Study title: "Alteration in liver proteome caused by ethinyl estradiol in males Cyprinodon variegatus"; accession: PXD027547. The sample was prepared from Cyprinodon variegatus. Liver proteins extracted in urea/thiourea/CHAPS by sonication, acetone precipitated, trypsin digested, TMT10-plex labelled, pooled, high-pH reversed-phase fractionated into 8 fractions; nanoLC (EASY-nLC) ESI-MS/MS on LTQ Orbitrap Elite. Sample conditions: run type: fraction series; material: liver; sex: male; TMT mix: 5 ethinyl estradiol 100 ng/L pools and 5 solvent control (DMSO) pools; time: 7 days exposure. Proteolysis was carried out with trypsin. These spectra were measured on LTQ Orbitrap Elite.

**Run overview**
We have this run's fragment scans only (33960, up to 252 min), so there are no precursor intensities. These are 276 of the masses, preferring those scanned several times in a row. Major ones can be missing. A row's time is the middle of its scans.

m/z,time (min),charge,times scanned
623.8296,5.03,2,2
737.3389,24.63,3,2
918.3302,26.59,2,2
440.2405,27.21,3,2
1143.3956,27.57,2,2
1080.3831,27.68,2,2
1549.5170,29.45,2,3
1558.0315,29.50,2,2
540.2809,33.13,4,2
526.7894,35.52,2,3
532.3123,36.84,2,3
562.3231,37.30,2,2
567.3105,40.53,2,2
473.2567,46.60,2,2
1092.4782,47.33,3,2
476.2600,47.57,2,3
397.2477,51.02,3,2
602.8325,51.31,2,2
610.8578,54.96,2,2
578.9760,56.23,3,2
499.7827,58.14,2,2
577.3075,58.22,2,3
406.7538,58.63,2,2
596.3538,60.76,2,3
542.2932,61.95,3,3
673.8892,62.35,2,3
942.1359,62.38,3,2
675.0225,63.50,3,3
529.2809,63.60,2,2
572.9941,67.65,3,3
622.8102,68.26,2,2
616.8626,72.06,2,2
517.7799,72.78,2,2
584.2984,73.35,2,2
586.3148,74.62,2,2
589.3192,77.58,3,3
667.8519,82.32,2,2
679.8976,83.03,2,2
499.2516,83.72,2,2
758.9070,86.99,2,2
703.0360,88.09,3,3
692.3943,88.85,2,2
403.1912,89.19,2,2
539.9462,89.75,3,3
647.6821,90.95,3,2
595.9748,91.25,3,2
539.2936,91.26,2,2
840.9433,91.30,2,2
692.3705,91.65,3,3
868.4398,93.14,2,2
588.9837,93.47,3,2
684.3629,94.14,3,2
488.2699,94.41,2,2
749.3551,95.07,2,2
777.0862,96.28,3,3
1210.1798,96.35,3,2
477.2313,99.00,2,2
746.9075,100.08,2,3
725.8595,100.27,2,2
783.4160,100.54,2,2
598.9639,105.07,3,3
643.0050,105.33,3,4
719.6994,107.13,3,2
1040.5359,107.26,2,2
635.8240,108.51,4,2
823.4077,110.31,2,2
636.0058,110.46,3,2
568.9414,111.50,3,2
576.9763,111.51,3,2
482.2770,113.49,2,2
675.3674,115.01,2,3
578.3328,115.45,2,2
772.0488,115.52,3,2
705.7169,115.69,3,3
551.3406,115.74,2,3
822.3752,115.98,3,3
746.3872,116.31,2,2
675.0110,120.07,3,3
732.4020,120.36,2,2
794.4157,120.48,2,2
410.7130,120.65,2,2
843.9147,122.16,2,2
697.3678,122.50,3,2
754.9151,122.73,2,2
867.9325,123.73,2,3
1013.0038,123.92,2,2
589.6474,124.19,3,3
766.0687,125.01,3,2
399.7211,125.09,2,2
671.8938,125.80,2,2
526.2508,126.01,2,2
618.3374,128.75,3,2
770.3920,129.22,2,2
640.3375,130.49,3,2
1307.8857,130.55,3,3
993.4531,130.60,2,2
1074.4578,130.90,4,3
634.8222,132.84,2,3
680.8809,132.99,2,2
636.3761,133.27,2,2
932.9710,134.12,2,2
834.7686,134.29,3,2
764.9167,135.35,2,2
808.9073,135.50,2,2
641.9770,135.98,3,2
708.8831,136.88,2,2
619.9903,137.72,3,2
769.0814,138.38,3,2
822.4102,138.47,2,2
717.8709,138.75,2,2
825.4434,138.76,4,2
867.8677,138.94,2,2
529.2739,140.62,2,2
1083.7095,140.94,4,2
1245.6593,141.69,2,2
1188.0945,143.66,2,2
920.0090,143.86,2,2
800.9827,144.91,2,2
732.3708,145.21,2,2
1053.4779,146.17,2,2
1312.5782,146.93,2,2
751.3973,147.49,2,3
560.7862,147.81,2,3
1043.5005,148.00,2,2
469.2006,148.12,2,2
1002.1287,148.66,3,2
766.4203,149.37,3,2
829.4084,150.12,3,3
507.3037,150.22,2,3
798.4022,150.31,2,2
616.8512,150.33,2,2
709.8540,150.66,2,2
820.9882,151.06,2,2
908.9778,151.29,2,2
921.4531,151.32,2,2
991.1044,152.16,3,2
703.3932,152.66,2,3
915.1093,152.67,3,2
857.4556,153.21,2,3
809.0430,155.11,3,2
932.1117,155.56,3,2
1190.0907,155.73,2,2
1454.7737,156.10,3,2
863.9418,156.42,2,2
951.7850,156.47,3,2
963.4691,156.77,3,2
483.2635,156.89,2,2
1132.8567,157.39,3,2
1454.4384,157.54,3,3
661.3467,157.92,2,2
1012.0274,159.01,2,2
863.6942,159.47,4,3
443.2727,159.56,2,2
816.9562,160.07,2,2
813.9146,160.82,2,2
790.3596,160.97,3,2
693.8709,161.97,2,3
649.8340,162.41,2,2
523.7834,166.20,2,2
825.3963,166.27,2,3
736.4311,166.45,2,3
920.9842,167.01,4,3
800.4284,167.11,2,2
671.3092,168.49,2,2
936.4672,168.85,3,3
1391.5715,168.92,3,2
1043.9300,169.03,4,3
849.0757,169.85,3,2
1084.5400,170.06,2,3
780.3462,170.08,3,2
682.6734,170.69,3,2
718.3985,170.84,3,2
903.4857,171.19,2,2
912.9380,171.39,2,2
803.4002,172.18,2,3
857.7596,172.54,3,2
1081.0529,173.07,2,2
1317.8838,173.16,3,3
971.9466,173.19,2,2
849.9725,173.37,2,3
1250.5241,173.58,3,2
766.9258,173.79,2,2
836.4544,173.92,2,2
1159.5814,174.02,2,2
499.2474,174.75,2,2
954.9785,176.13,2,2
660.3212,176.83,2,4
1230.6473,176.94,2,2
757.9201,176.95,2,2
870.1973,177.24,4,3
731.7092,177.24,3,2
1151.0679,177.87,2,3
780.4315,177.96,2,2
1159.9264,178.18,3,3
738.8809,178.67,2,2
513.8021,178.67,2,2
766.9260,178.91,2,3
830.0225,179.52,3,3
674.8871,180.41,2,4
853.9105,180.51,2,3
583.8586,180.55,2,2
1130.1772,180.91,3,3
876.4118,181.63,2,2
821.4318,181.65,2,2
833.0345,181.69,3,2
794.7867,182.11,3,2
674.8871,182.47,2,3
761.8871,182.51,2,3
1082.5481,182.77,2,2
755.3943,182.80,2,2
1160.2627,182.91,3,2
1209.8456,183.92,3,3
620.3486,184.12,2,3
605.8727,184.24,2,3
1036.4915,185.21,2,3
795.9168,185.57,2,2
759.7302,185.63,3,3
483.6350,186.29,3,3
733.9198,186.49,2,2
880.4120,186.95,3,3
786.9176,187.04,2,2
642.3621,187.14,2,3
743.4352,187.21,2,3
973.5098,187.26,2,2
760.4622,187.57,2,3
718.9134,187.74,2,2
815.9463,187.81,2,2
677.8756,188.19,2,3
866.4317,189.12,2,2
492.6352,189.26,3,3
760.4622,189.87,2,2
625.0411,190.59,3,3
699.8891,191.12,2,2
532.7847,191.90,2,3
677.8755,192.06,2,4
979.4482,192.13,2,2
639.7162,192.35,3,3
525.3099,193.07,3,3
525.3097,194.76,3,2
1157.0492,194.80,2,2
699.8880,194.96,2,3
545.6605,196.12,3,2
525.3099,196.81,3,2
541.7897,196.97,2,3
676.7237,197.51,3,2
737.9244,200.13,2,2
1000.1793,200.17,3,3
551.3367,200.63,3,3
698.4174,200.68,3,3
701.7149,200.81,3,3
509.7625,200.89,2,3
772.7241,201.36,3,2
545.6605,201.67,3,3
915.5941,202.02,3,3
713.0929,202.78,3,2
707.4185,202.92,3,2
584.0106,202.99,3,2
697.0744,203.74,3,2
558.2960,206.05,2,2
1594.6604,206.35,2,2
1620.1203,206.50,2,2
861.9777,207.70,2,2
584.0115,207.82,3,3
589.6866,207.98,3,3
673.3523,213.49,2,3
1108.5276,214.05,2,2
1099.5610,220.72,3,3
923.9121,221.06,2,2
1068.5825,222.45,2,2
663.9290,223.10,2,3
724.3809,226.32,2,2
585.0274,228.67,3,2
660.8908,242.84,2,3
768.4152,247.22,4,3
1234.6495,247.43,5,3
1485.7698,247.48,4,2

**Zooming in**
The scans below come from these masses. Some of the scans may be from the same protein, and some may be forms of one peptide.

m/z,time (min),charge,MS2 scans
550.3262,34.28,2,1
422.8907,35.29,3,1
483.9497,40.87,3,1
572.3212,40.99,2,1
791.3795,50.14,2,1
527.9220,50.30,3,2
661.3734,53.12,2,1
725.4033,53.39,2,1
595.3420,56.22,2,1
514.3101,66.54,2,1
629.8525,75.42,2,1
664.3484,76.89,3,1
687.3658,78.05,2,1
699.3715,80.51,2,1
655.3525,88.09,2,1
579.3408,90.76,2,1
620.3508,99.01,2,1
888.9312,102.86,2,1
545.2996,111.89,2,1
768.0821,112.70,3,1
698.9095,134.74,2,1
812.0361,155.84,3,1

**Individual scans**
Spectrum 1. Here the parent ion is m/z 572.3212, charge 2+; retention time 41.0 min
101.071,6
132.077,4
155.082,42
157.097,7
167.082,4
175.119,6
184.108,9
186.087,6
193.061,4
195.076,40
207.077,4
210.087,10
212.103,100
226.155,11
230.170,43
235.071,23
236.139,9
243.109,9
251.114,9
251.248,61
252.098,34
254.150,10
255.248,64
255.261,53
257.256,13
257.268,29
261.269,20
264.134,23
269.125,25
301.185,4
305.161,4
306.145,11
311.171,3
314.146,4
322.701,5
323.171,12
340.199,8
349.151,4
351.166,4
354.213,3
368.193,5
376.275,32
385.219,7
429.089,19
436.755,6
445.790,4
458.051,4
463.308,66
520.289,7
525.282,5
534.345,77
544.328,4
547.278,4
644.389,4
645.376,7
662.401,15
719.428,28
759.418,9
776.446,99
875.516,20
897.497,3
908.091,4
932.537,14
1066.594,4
Peak identities:
- y1 +K[TMT6plex], 376.275
- y2 +S, 463.308
- y3 +A, 534.345
- y4 +Q, 662.401
- y5 +G, 719.428
- y6 +G, 776.446
- y7 +V, 875.516
- y8 +G, 932.537
- b2 +NP, 212.103
- b3 +G, 269.125
- b4 +V, 368.193
- y4-18, 644.389
- y4-17, 645.376
- y6-17, 759.418
- b2-17, 195.076
- b3-18, 251.114
- b3-17, 252.098
- b4-17, 351.166
- a2, 184.108
- a4, 340.199
- internal PG, 155.082
- internal GV, 157.097
- internal GQ, 186.087
- internal GGQ, 243.109
- internal PGV, 254.150
- internal PGVG, 311.171
- internal GGQA, 314.146
- imm(Q), 101.071
- intact tag, 230.170
Proposed peptide: NPGVGGQASK[TMT6plex]
Probability correct: 99%
Alternative assignments: -
Protein: Heterogeneous nuclear ribonucleoprotein L2 (A0A3Q2EFL3)

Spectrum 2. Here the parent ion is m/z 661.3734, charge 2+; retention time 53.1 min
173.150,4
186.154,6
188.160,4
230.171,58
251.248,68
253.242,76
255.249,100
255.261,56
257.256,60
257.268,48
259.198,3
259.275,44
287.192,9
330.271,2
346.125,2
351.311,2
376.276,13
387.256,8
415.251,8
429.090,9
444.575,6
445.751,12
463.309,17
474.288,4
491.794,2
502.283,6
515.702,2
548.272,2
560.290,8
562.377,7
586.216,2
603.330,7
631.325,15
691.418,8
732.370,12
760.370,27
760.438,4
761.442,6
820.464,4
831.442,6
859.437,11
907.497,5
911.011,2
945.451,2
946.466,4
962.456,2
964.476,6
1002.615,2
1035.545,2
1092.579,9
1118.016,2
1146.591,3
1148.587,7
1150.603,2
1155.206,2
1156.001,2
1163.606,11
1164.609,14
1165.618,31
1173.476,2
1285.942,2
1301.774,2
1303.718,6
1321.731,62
Peak identities:
- y1 +K[TMT6plex], 376.276
- y2 +S, 463.309
- y3 +V, 562.377
- y4 +E, 691.418
- y5 +E, 820.464
- y6 +S, 907.497
- y7 +Q, 1035.545
- b1 +[TMT6plex]-G, 287.192
- b2 +Q, 415.251
- b3 +S, 502.283
- b4 +E, 631.325
- b5 +E, 760.370
- b6 +V, 859.437
- b7 +S, 946.466
- a1, 259.198
- a2, 387.256
- a3, 474.288
- a4, 603.330
- a5, 732.370
- a6, 831.442
- prec, 1321.731
- intact tag, 230.171
Proposed peptide: [TMT6plex]-GQSEEVSK[TMT6plex]
Probability correct: 99%
Alternative assignments: -
Protein: Large ribosomal subunit protein eL24 (A0A3Q2D4U5)

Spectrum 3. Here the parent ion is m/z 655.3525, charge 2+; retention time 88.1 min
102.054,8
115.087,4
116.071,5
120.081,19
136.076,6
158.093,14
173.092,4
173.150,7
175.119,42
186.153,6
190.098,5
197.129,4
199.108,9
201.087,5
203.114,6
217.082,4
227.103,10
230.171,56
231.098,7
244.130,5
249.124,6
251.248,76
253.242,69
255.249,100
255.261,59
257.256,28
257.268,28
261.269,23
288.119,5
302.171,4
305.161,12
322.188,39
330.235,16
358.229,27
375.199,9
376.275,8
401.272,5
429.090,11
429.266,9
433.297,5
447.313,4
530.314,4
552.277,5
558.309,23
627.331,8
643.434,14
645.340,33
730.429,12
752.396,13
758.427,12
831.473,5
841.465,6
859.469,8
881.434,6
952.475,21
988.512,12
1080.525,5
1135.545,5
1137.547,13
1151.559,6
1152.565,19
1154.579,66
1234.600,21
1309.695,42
Peak identities:
- y1 +R, 175.119
- y2 +F, 322.188
- y4 +TE, 552.277
- y6 +SL, 752.396
- y7 +E, 881.434
- y8 +A, 952.475
- b1 +[TMT6plex]-Q, 358.229
- b2 +A, 429.266
- b3 +E, 558.309
- b4 +S, 645.340
- b5 +L, 758.427
- b6 +T, 859.469
- b7 +E, 988.512
- y1-17, 158.093
- y2-17, 305.161
- b4-18, 627.331
- b6-18, 841.465
- a1, 330.235
- a2, 401.272
- a3, 530.314
- a5, 730.429
- a6, 831.473
- prec, 1309.695
- internal AES, 288.119
- internal SLT, 302.171
- imm(E), 102.054
- imm(F), 120.081
- intact tag, 230.171
Proposed peptide: [TMT6plex]-QAESLTEFR
Probability correct: 99%
Alternative assignments: -
Protein: CRAL/TRIO N-terminal domain-containing protein (A0A3Q2DXS2)

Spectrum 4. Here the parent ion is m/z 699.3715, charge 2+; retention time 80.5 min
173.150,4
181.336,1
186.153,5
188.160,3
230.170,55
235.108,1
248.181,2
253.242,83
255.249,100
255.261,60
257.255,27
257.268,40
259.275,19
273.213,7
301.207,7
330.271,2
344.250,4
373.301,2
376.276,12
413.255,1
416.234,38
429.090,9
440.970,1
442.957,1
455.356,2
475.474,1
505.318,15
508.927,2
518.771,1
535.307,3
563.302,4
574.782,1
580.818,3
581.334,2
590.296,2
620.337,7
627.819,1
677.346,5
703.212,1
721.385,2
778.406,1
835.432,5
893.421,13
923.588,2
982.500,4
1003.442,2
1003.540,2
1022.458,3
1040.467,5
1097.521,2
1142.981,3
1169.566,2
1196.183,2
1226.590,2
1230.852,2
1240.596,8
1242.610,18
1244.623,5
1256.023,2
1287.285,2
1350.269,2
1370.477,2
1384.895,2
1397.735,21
Peak identities:
- y1 +K[TMT6plex], 376.276
- y2 +E, 505.318
- y3 +D, 620.337
- y4 +T, 721.385
- y6 +GG, 835.432
- y7 +F, 982.500
- y8 +D, 1097.521
- b1 +[TMT6plex]-A, 301.207
- b2 +D, 416.234
- b3 +F, 563.302
- b5 +GG, 677.346
- b6 +T, 778.406
- b7 +D, 893.421
- b8 +E, 1022.458
- a1, 273.213
- a3, 535.307
- prec, 1397.735
- intact tag, 230.170
Proposed peptide: [TMT6plex]-ADFGGTDEK[TMT6plex]
Probability correct: 99%
Alternative assignments: -
Protein: Zgc:152951 (A0A3Q2CS78)

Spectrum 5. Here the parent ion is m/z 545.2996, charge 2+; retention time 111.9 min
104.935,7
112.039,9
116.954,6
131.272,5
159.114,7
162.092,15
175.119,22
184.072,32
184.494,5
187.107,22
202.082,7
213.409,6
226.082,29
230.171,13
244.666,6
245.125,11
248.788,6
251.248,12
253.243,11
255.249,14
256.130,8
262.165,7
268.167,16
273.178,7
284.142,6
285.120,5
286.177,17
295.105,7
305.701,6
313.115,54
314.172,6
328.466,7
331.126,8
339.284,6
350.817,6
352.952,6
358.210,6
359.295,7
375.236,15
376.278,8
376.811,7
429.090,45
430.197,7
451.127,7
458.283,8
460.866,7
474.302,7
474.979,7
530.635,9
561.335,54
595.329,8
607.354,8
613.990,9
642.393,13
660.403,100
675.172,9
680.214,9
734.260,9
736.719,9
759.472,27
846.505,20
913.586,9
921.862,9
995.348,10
Peak identities:
- y1 +R, 175.119
- y3 +IS, 375.236
- y4 +V, 474.302
- y5 +S, 561.335
- y6 +V, 660.403
- y7 +V, 759.472
- y8 +S, 846.505
- b3 +[Acetyl]-SNS, 331.126
- b4 +V, 430.197
- y2-17, 245.125
- y3-17, 358.210
- y6-18, 642.393
- b2-18, 226.082
- b3-18, 313.115
- internal SV-28, 159.114
- internal NS-18, 184.072
- internal SV, 187.107
- internal NS, 202.082
- internal SVV-18, 268.167
- internal SVV, 286.177
Proposed peptide: [Acetyl]-SNSVVSVISR
Probability correct: 99%
Alternative assignments: -
Protein: Dolichyl-diphosphooligosaccharide--protein glycosyltransferase subunit DAD1 (A0A3Q2CPQ4)

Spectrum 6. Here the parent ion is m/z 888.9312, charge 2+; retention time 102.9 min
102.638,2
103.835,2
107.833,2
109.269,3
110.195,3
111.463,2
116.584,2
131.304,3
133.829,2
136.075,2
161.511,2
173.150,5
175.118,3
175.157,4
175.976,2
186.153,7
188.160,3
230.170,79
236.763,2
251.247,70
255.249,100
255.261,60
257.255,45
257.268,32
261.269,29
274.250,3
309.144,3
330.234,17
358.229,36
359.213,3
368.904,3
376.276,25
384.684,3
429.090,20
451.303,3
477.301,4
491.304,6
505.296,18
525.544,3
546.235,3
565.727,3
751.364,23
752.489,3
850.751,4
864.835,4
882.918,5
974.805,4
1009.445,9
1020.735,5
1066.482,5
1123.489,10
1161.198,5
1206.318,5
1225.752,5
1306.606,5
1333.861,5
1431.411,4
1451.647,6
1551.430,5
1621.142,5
Peak identities:
- y1 +K[TMT6plex], 376.276
- y2 +D, 491.304
- b1 +[TMT6plex]-Q, 358.229
- b2 +F, 505.296
- b4 +MD, 751.364
- b6 +EE, 1009.445
- b7 +N, 1123.489
- a1, 330.234
- a2, 477.301
- imm(Y), 136.075
- intact tag, 230.170
Proposed peptide: [TMT6plex]-QFMDEENYDK[TMT6plex]
Probability correct: 90%
Alternative assignments: -
Protein: Mitochondrial import receptor subunit TOM70 (A0A3Q2E7Z0)

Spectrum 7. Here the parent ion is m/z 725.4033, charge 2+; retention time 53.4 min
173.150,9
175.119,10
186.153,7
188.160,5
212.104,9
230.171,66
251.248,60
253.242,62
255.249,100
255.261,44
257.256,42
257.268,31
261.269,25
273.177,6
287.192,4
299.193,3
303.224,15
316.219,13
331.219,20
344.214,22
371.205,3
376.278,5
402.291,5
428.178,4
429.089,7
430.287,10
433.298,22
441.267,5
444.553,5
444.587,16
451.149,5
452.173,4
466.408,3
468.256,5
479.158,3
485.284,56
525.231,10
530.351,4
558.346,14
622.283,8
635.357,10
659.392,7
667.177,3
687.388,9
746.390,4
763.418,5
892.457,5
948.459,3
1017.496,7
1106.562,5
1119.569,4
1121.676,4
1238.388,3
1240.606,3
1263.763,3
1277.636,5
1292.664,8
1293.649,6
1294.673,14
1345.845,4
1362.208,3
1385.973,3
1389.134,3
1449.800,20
Peak identities:
- y1 +K[TMT6plex], 376.278
- y2 +G, 433.298
- y4 +SD, 635.357
- y5 +Q, 763.418
- y6 +E, 892.457
- b1 +[TMT6plex]-T, 331.219
- b2 +V, 430.287
- b3 +Q, 558.346
- b4 +E, 687.388
- y5-17, 746.390
- a1, 303.224
- a2, 402.291
- a3, 530.351
- a4, 659.392
- prec, 1449.800
- intact tag, 230.171
Proposed peptide: [TMT6plex]-TVQEQSDGK[TMT6plex]
Probability correct: 99%
Alternative assignments: -
Protein: glutaminase (A0A3Q2D8C4)

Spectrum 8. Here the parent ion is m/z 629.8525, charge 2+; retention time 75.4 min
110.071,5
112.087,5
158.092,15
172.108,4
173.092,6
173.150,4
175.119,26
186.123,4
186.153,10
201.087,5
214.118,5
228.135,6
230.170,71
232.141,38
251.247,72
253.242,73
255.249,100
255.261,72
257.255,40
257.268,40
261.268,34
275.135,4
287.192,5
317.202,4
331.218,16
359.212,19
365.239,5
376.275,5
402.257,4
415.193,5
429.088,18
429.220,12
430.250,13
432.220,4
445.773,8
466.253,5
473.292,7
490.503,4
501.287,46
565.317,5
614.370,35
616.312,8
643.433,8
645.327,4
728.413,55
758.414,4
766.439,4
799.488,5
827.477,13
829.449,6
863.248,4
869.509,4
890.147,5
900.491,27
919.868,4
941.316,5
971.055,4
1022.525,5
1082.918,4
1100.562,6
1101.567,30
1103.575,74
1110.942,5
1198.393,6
Peak identities:
- y1 +R, 175.119
- y2 +G, 232.141
- y4 +AE, 432.220
- y6 +NV, 645.327
- y7 +I, 758.414
- y8 +A, 829.449
- y9 +A, 900.491
- b1 +[TMT6plex]-E, 359.212
- b2 +A, 430.250
- b3 +A, 501.287
- b4 +I, 614.370
- b5 +N, 728.413
- b6 +V, 827.477
- y1-17, 158.092
- y4-17, 415.193
- a1, 331.218
- a2, 402.257
- a3, 473.292
- a6, 799.488
- imm(R-17), 112.087
- intact tag, 230.170
Proposed peptide: [TMT6plex]-EAAINVAEGR
Probability correct: 99%
Alternative assignments: -
Protein: Stomatin-like protein 2, mitochondrial (A0A3Q2EI02)

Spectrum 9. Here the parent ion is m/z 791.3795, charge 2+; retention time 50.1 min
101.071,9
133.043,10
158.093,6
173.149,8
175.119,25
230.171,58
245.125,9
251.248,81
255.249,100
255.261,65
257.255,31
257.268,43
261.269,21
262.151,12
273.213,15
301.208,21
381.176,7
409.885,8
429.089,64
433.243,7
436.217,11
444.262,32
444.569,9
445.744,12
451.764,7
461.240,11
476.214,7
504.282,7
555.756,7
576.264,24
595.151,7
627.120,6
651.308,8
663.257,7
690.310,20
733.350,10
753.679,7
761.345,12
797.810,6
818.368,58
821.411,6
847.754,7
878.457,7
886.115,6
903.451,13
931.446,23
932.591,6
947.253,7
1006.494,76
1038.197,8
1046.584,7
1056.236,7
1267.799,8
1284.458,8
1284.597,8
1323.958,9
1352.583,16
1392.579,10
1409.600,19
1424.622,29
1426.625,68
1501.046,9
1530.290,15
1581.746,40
Peak identities:
- y1 +R, 175.119
- y2 +S, 262.151
- y4 +SS, 436.217
- y6 +QS, 651.308
- y8 +GL, 821.411
- y11 +GGA, 1006.494
- b1 +[TMT6plex]-A, 301.208
- b2 +C[Carbamidomethyl], 461.240
- b3 +D, 576.264
- b5 +GG, 690.310
- b6 +A, 761.345
- b7 +G, 818.368
- b8 +L, 931.446
- y1-17, 158.093
- y2-17, 245.125
- a1, 273.213
- a2, 433.243
- a6, 733.350
- a8, 903.451
- prec, 1581.746
- imm(Q), 101.071
- imm(C(cam)), 133.043
- intact tag, 230.171
Proposed peptide: [TMT6plex]-AC[Carbamidomethyl]DGGAGLQSSSSR
Probability correct: 99%
Alternative assignments: -
Protein: NIF3-like protein 1 (A0A3Q2CFW1)

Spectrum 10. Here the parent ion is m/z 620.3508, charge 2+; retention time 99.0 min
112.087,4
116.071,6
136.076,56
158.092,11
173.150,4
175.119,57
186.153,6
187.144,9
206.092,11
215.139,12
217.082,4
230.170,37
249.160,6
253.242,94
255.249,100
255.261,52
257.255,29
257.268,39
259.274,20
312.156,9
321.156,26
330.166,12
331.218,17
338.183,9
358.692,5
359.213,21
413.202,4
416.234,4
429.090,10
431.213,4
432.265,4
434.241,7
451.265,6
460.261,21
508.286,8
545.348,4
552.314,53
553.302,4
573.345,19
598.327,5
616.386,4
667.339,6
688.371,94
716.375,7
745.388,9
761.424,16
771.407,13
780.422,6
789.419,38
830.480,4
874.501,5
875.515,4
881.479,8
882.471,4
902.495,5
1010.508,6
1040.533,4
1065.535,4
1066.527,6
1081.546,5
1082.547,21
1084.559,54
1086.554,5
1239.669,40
Peak identities:
- y1 +R, 175.119
- y2 +Y, 338.183
- y3 +L, 451.265
- y4 +T, 552.314
- y5 +D, 667.339
- y6 +L, 780.422
- y7 +T, 881.479
- b1 +[TMT6plex]-E, 359.213
- b2 +T, 460.261
- b3 +L, 573.345
- b4 +D, 688.371
- b5 +T, 789.419
- b6 +L, 902.495
- y1-17, 158.092
- y2-17, 321.156
- y3-17, 434.241
- b5-18, 771.407
- a1, 331.218
- a2, 432.265
- a3, 545.348
- a5, 761.424
- internal TL-28, 187.144
- internal TL, 215.139
- internal DT, 217.082
- internal TLD-18, 312.156
- internal TLD, 330.166
- internal TLDT, 431.213
- imm(R-17), 112.087
- imm(Y), 136.076
- intact tag, 230.170
Proposed peptide: [TMT6plex]-ETLDTLYR
Probability correct: 90%
Alternative assignments: -
Protein: Zgc:152951 (A0A3Q2CS78)

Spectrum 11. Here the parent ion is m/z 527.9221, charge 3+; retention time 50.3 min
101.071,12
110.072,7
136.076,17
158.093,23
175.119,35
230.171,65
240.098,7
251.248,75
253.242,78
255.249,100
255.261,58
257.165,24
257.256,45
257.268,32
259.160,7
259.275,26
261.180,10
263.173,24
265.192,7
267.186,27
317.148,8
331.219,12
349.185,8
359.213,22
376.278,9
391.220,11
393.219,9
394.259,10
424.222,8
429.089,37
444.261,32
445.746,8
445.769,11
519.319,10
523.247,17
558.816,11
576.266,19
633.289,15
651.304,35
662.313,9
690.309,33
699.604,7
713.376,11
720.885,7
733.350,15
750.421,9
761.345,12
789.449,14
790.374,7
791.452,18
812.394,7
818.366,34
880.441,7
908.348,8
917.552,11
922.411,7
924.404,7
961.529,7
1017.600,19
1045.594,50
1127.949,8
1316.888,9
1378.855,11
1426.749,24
The same neutral mass as scan 9, at another charge and at about the same time. Recurring here: scan 9's b3, b5, b6, b7, y1 and y6.
Peak identities:
- y1 +R, 175.119
- y3 +SS, 349.185
- y5 +SS, 523.247
- y6 +Q, 651.304
- b3 +[TMT6plex]-AC[Carbamidomethyl]D, 576.266
- b4 +G, 633.289
- b5 +G, 690.309
- b6 +A, 761.345
- b7 +G, 818.366
- y1-17, 158.093
- y6-18^2+, 317.148
- a5, 662.313
- a6, 733.350
- a7, 790.374
- imm(Q), 101.071
- intact tag, 230.171
Proposed peptide: [TMT6plex]-AC[Carbamidomethyl]DGGAGLQSSSSR
Probability correct: 99%
Alternative assignments: -
Protein: NIF3-like protein 1 (A0A3Q2CFW1)

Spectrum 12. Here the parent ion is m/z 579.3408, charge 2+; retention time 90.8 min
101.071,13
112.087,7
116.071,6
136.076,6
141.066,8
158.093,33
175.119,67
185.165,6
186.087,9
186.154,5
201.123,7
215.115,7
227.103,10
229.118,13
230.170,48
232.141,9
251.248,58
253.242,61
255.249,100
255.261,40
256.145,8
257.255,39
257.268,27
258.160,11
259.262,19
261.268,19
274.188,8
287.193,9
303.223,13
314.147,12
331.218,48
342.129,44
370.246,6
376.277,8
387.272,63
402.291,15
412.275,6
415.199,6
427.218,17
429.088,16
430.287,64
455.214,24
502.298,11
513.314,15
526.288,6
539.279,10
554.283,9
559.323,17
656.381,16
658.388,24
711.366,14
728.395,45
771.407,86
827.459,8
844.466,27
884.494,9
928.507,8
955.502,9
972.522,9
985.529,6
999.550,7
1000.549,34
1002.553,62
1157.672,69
Peak identities:
- y1 +R, 175.119
- y2 +V, 274.188
- y3 +L, 387.272
- y4 +D, 502.298
- y6 +PE, 728.395
- y7 +V, 827.459
- b1 +[TMT6plex]-T, 331.218
- b2 +V, 430.287
- b4 +PE, 656.381
- b5 +D, 771.407
- b6 +L, 884.494
- y1-17, 158.093
- y3-17, 370.246
- y6-17, 711.366
- b2-18, 412.275
- a1, 303.223
- a2, 402.291
- prec, 1157.672
- internal PED, 342.129
- internal PEDL, 455.214
- internal PEDLV, 554.283
- imm(R-17), 112.087
- intact tag, 230.170
Proposed peptide: [TMT6plex]-TVPEDLVR
Probability correct: 99%
Alternative assignments: -
Protein: Pre-mRNA-processing factor 19 (A0A3Q2CVW4)

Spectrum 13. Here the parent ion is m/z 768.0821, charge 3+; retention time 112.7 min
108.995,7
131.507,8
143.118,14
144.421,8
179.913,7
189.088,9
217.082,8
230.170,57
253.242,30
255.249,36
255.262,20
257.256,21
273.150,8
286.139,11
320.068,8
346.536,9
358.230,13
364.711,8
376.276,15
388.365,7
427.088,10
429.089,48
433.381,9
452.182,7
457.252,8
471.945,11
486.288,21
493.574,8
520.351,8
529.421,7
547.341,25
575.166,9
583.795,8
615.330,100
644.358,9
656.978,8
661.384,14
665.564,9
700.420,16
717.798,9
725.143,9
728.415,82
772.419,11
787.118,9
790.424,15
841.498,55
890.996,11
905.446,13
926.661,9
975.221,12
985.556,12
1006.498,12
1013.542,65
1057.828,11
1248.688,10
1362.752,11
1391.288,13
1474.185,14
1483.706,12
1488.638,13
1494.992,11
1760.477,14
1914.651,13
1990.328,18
Peak identities:
- y1 +K[TMT6plex], 376.276
- y3 +GN, 547.341
- y4 +N, 661.384
- y5 +E, 790.424
- y6 +D, 905.446
- y7 +T, 1006.498
- b1 +[TMT6plex]-Q, 358.230
- b2 +Q, 486.288
- b3 +E, 615.330
- b4 +I, 728.415
- b5 +L, 841.498
- b7 +N[Deamidated]G, 1013.542
- y4-17, 644.358
- y5-18, 772.419
- a4, 700.420
- a7, 985.556
- internal TD-28, 189.088
- internal TD, 217.082
- internal LN[Deamidated]G, 286.139
- intact tag, 230.170
Proposed peptide: [TMT6plex]-QQEILN[Deamidated]GIAVTDENGNK[TMT6plex]
Probability correct: 90%
Alternative assignments: -
Protein: Sidoreflexin (A0A3Q2EIB6)

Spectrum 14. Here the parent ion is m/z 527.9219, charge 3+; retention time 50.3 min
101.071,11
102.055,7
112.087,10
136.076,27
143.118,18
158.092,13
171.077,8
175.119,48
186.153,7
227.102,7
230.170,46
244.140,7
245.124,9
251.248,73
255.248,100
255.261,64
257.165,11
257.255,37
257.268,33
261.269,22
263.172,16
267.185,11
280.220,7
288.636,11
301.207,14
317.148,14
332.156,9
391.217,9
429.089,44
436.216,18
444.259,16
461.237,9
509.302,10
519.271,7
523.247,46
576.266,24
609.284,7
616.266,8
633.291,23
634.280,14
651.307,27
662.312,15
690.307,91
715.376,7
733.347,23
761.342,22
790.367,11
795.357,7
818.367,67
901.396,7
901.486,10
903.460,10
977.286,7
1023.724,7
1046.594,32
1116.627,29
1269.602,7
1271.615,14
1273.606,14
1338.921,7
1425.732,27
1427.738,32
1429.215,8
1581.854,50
The same neutral mass as scan 9, at another charge and at about the same time. Recurring here: scan 9's b2, b3, b5, b6, b7, y1, y4 and y6.
Peak identities:
- y1 +R, 175.119
- y4 +SSS, 436.216
- y5 +S, 523.247
- y6 +Q, 651.307
- b1 +[TMT6plex]-A, 301.207
- b2 +C[Carbamidomethyl], 461.237
- b3 +D, 576.266
- b4 +G, 633.291
- b5 +G, 690.307
- b6 +A, 761.342
- b7 +G, 818.367
- y1-17, 158.092
- y2-18, 244.140
- y2-17, 245.124
- y3-17, 332.156
- y6-17, 634.280
- y6-18^2+, 317.148
- a5, 662.312
- a6, 733.347
- a7, 790.367
- imm(Q), 101.071
- imm(R-17), 112.087
- intact tag, 230.170
Proposed peptide: [TMT6plex]-AC[Carbamidomethyl]DGGAGLQSSSSR
Probability correct: 99%
Alternative assignments: -
Protein: NIF3-like protein 1 (A0A3Q2CFW1)

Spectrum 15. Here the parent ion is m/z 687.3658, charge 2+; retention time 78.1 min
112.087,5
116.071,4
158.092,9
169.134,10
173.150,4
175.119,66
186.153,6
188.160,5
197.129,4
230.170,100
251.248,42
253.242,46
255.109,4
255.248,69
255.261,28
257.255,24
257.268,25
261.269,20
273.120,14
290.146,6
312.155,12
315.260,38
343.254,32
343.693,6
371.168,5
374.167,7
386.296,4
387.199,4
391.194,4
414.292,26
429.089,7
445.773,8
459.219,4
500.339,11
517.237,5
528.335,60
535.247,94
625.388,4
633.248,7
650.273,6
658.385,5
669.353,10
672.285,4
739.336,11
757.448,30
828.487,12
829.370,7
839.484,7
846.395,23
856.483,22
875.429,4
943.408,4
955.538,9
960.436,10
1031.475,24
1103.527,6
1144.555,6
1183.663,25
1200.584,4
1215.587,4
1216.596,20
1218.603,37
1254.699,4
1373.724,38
Peak identities:
- y1 +R, 175.119
- y2 +D, 290.146
- y3 +T, 391.194
- y5 +GS, 535.247
- y6 +D, 650.273
- y8 +PV, 846.395
- y9 +N, 960.436
- y10 +A, 1031.475
- b1 +[TMT6plex]-I, 343.254
- b2 +A, 414.292
- b3 +N, 528.335
- b4 +P, 625.388
- b6 +VD, 839.484
- y1-17, 158.092
- y2-17, 273.120
- y3-17, 374.167
- y5-18, 517.237
- y6-17, 633.248
- y8-17, 829.370
- y9-17, 943.408
- a1, 315.260
- a2, 386.296
- a3, 500.339
- prec, 1373.724
- internal PV-28, 169.134
- internal PV, 197.129
- internal PVD, 312.155
- imm(R-17), 112.087
- intact tag, 230.170
Proposed peptide: [TMT6plex]-IANPVDGSTDR
Probability correct: 99%
Alternative assignments: -
Protein: Poly(rC) binding protein 2 (A0A3Q2CRI1)

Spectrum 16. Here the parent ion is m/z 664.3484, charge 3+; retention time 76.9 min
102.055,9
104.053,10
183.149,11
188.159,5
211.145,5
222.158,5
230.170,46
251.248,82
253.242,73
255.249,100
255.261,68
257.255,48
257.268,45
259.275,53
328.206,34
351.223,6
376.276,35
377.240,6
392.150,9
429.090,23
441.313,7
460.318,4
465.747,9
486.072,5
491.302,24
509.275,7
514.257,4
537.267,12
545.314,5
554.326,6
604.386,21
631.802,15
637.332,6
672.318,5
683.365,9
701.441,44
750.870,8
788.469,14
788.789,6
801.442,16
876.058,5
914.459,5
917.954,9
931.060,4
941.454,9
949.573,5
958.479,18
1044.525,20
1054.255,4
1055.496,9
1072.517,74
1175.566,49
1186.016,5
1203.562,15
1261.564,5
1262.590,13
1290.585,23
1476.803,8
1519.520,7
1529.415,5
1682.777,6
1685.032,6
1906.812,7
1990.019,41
Peak identities:
- y1 +K[TMT6plex], 376.276
- y2 +D, 491.302
- y3 +L, 604.386
- y4 +P, 701.441
- y4^2+, 351.223
- y5 +S, 788.469
- b6, 958.479
- b7 +N, 1072.517
- b8 +M, 1203.562
- b9 +S, 1290.585
- b11^2+ +PL, 750.870
- b3-17, 554.326
- b4-17, 683.365
- b6-17, 941.454
- b7-17, 1055.496
- a7, 1044.525
- a8, 1175.566
- a9, 1262.590
- imm(E), 102.055
- imm(M), 104.053
- intact tag, 230.170
Proposed peptide: [TMT6plex]-ANREEENMSPLDK[TMT6plex]
Probability correct: 99%
Alternative assignments: -
Protein: Mitochondrial import receptor subunit TOM70 (A0A3Q2E7Z0)

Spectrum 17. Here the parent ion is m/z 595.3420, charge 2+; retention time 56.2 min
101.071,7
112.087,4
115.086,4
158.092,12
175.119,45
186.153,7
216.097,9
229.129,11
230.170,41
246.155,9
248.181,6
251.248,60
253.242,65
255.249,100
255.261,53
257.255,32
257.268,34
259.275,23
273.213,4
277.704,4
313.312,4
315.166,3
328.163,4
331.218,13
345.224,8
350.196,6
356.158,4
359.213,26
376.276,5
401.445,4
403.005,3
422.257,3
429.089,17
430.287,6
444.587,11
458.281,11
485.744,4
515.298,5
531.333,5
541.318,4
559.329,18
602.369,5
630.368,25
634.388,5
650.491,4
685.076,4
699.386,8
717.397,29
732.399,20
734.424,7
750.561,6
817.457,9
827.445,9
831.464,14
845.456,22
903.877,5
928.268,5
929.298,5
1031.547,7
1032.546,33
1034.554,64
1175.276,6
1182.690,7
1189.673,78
Peak identities:
- y1 +R, 175.119
- y2 +A, 246.155
- y3 +V, 345.224
- y7, 732.399
- y8 +V, 831.464
- b1 +[TMT6plex]-E, 359.213
- b2 +V, 458.281
- b3 +T, 559.329
- b4 +A, 630.368
- b5 +S, 717.397
- b6 +Q, 845.456
- y1-17, 158.092
- y2-17, 229.129
- b3-18, 541.318
- b5-18, 699.386
- b6-18, 827.445
- a1, 331.218
- a2, 430.287
- a3, 531.333
- a4, 602.369
- a6, 817.457
- prec, 1189.673
- internal SQV, 315.166
- imm(Q), 101.071
- imm(R-17), 112.087
- intact tag, 230.170
Proposed peptide: [TMT6plex]-EVTASQVAR
Probability correct: 99%
Alternative assignments: -
Protein: CCR4-NOT transcription complex subunit 1 (A0A3Q2EDJ4)

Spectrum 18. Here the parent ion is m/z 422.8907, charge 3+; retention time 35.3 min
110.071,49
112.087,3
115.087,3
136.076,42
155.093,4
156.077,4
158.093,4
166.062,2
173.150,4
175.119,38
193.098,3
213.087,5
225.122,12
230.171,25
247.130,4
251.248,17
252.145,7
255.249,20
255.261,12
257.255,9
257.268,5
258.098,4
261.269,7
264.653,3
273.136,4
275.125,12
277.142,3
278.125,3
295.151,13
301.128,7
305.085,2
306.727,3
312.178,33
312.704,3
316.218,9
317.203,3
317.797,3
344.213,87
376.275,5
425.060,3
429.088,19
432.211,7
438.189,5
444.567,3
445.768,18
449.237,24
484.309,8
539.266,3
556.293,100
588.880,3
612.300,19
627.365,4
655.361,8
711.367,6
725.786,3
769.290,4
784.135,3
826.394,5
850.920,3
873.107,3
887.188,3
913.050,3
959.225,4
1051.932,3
Peak identities:
- y1 +R, 175.119
- y2 +H, 312.178
- y3 +H, 449.237
- y3^2+, 225.122
- y4 +Y, 612.300
- y5 +V, 711.367
- y6 +D, 826.394
- b1 +[TMT6plex]-N, 344.213
- b3 +PD, 556.293
- b4 +V, 655.361
- y1-17, 158.093
- y2-17, 295.151
- y3-17, 432.211
- b3-17, 539.266
- a1, 316.218
- a4, 627.365
- internal PD, 213.087
- internal HH-28, 247.130
- internal YH-28, 273.136
- internal HH, 275.125
- internal YH, 301.128
- internal YHH, 438.189
- imm(H), 110.071
- imm(R-17), 112.087
- imm(Y), 136.076
- intact tag, 230.171
Proposed peptide: [TMT6plex]-NPDVYHHR
Probability correct: 99%
Alternative assignments: -
Protein: Mitochondrial import receptor subunit TOM70 (A0A3Q2E7Z0)

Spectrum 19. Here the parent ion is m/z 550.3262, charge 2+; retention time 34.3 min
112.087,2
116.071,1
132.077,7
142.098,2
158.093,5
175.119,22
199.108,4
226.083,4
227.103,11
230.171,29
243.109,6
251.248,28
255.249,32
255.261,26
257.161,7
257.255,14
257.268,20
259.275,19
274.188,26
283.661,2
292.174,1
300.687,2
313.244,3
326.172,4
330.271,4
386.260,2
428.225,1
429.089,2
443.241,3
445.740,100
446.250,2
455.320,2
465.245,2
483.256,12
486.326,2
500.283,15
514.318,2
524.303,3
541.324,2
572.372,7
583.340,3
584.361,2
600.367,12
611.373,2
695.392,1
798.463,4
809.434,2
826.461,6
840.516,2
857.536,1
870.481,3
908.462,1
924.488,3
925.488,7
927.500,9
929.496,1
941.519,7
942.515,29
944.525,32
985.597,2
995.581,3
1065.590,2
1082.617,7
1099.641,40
Peak identities:
- y1 +R, 175.119
- y2 +V, 274.188
- y4 +PE, 500.283
- y5 +K[TMT6plex], 857.536
- y6 +Q, 985.597
- b2 +NQ, 243.109
- b3 +K[TMT6plex], 600.367
- b5 +PE, 826.461
- y1-17, 158.093
- y2-17, 257.161
- y4-17, 483.256
- y5-17, 840.516
- b2-17, 226.083
- b3-17, 583.340
- b5-17, 809.434
- a3, 572.372
- a5, 798.463
- prec-18^2+, 541.324
- prec, 1099.641
- internal PEV, 326.172
- internal K[TMT6plex]PE, 584.361
- imm(R-17), 112.087
- intact tag, 230.171
Proposed peptide: NQK[TMT6plex]PEVR
Probability correct: 98%
Alternative assignments: -
Protein: Large ribosomal subunit protein eL24 (A0A3Q2D4U5)

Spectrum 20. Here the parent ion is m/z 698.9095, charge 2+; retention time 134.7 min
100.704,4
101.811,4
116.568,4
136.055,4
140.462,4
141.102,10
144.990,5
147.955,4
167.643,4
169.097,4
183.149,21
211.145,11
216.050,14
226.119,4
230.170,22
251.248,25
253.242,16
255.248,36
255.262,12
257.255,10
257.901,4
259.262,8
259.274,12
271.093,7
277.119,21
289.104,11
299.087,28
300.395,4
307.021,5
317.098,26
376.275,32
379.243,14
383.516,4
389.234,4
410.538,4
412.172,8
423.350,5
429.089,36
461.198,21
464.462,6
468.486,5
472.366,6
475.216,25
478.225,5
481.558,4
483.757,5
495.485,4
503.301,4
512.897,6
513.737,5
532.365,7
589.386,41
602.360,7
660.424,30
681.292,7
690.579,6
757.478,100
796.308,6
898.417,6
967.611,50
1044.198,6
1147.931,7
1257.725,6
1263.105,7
Peak identities: none
Proposed peptide: unassigned

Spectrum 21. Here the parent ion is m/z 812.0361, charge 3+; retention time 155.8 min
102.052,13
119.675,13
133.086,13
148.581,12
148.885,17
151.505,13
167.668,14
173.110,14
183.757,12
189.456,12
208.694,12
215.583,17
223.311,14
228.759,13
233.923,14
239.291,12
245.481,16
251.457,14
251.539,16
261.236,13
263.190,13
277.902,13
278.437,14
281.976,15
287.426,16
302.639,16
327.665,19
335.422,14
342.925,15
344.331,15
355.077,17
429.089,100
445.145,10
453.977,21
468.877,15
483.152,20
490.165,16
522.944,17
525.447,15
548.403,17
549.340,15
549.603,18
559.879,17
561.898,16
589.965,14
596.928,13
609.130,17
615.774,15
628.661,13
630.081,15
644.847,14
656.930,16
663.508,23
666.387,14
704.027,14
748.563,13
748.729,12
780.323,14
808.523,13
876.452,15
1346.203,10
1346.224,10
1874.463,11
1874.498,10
Peak identities: none
Proposed peptide: no confident match

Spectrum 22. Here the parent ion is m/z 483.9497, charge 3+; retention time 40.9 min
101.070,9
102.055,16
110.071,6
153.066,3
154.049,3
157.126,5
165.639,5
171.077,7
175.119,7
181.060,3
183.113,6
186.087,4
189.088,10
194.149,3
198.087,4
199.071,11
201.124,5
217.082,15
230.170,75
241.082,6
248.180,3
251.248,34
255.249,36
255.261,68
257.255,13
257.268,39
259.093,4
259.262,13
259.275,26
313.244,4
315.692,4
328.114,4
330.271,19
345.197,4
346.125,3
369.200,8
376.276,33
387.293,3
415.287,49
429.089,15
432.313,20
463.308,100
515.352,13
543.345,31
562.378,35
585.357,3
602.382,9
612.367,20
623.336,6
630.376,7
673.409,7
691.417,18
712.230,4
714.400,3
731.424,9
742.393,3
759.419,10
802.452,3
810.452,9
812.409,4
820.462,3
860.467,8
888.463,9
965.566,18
Compared with scan 2, this peptide measures about 128.10 Da heavier. The peaks in common include scan 2's y1, y2, y3, y4 and y5. Moved by the same mass: that scan's b1 to 415.287 (b2 here), b2 to 543.345 (b3 here), b3 to 630.376 (b4 here), b4 to 759.419 (b5 here), b5 to 888.463 (b6 here).
Peak identities:
- y1 +K[TMT6plex], 376.276
- y2 +S, 463.308
- y3 +V, 562.378
- y4 +E, 691.417
- y5 +E, 820.462
- b2 +K[TMT6plex]G, 415.287
- b3 +Q, 543.345
- b4 +S, 630.376
- b4^2+, 315.692
- b5 +E, 759.419
- b6 +E, 888.463
- y4-18, 673.409
- y5-18, 802.452
- b4-18, 612.367
- b5-17, 742.393
- a1, 330.271
- a2, 387.293
- a3, 515.352
- a4, 602.382
- a5, 731.424
- a6, 860.467
- internal SEE-18, 328.114
- internal SEE, 346.125
- imm(Q), 101.070
- imm(E), 102.055
- intact tag, 230.170
Proposed peptide: K[TMT6plex]GQSEEVSK[TMT6plex]
Probability correct: 95%
Alternative assignments: -
Protein: Large ribosomal subunit protein eL24 (A0A3Q2D4U5)

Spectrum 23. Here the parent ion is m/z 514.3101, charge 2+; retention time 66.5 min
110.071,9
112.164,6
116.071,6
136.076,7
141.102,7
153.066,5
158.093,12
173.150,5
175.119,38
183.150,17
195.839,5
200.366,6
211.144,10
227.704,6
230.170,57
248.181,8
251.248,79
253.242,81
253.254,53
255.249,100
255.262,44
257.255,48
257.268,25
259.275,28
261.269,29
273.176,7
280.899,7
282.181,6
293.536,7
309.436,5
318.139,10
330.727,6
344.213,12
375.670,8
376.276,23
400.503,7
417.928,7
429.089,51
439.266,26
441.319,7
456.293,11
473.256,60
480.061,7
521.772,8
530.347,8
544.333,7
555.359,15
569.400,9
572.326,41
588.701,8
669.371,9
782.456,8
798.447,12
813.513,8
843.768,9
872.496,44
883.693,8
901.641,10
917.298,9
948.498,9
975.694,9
Peak identities:
- y1 +R, 175.119
- y4 +PLA, 456.293
- y5 +V, 555.359
- b1 +[TMT6plex]-N, 344.213
- b2 +E, 473.256
- b3 +V, 572.326
- b4 +P, 669.371
- b5 +L, 782.456
- y1-17, 158.093
- y4-17, 439.266
- a3, 544.333
- internal PLA, 282.181
- intact tag, 230.170
Proposed peptide: [TMT6plex]-NEVPLAR
Probability correct: 85%
Alternative assignments: anything else (15%)
Protein: Cadherin 2 (A0A3Q2DI73)

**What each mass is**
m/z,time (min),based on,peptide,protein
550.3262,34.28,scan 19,NQK[TMT6plex]PEVR,Large ribosomal subunit protein eL24 (A0A3Q2D4U5)
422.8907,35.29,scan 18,[TMT6plex]-NPDVYHHR,Mitochondrial import receptor subunit TOM70 (A0A3Q2E7Z0)
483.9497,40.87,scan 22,K[TMT6plex]GQSEEVSK[TMT6plex],Large ribosomal subunit protein eL24 (A0A3Q2D4U5)
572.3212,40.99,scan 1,NPGVGGQASK[TMT6plex],Heterogeneous nuclear ribonucleoprotein L2 (A0A3Q2EFL3)
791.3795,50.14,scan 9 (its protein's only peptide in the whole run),[TMT6plex]-AC[Carbamidomethyl]DGGAGLQSSSSR,NIF3-like protein 1 (A0A3Q2CFW1) (rests on one peptide)
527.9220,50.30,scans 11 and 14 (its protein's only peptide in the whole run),[TMT6plex]-AC[Carbamidomethyl]DGGAGLQSSSSR,NIF3-like protein 1 (A0A3Q2CFW1) (rests on one peptide)
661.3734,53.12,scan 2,[TMT6plex]-GQSEEVSK[TMT6plex],Large ribosomal subunit protein eL24 (A0A3Q2D4U5)
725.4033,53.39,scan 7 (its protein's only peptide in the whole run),[TMT6plex]-TVQEQSDGK[TMT6plex],glutaminase (A0A3Q2D8C4) (rests on one peptide)
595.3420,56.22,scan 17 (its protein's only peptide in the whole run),[TMT6plex]-EVTASQVAR,CCR4-NOT transcription complex subunit 1 (A0A3Q2EDJ4) (rests on one peptide)
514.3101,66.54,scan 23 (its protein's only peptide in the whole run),[TMT6plex]-NEVPLAR,Cadherin 2 (A0A3Q2DI73) (rests on one peptide)
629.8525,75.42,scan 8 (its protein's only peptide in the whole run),[TMT6plex]-EAAINVAEGR,"Stomatin-like protein 2, mitochondrial (A0A3Q2EI02) (rests on one peptide)"
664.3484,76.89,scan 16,[TMT6plex]-ANREEENMSPLDK[TMT6plex],Mitochondrial import receptor subunit TOM70 (A0A3Q2E7Z0)
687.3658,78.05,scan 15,[TMT6plex]-IANPVDGSTDR,Poly(rC) binding protein 2 (A0A3Q2CRI1)
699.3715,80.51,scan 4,[TMT6plex]-ADFGGTDEK[TMT6plex],Zgc:152951 (A0A3Q2CS78)
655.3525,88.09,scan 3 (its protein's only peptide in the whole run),[TMT6plex]-QAESLTEFR,CRAL/TRIO N-terminal domain-containing protein (A0A3Q2DXS2) (rests on one peptide)
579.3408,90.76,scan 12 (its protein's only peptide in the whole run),[TMT6plex]-TVPEDLVR,Pre-mRNA-processing factor 19 (A0A3Q2CVW4) (rests on one peptide)
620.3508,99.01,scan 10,[TMT6plex]-ETLDTLYR,Zgc:152951 (A0A3Q2CS78)
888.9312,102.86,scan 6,[TMT6plex]-QFMDEENYDK[TMT6plex],Mitochondrial import receptor subunit TOM70 (A0A3Q2E7Z0)
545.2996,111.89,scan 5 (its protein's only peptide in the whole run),[Acetyl]-SNSVVSVISR,Dolichyl-diphosphooligosaccharide--protein glycosyltransferase subunit DAD1 (A0A3Q2CPQ4) (rests on one peptide)
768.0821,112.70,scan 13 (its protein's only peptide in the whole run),[TMT6plex]-QQEILN[Deamidated]GIAVTDENGNK[TMT6plex],Sidoreflexin (A0A3Q2EIB6) (rests on one peptide)
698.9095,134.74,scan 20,unassigned,-
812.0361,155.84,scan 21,unassigned,-

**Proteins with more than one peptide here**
- Scans 2, 19 and 22: 3 peptides of Large ribosomal subunit protein eL24 (A0A3Q2D4U5). These scans cover residues 67-75 and 101-107 of its 163 residues.
- Scans 4 and 10: 2 peptides of Zgc:152951 (A0A3Q2CS78). These scans cover residues 206-213 and 442-450 of its 492 residues.
- Scans 6, 16 and 18: 3 peptides of Mitochondrial import receptor subunit TOM70 (A0A3Q2E7Z0). These scans cover residues 71-83, 273-282 and 370-377 of its 578 residues.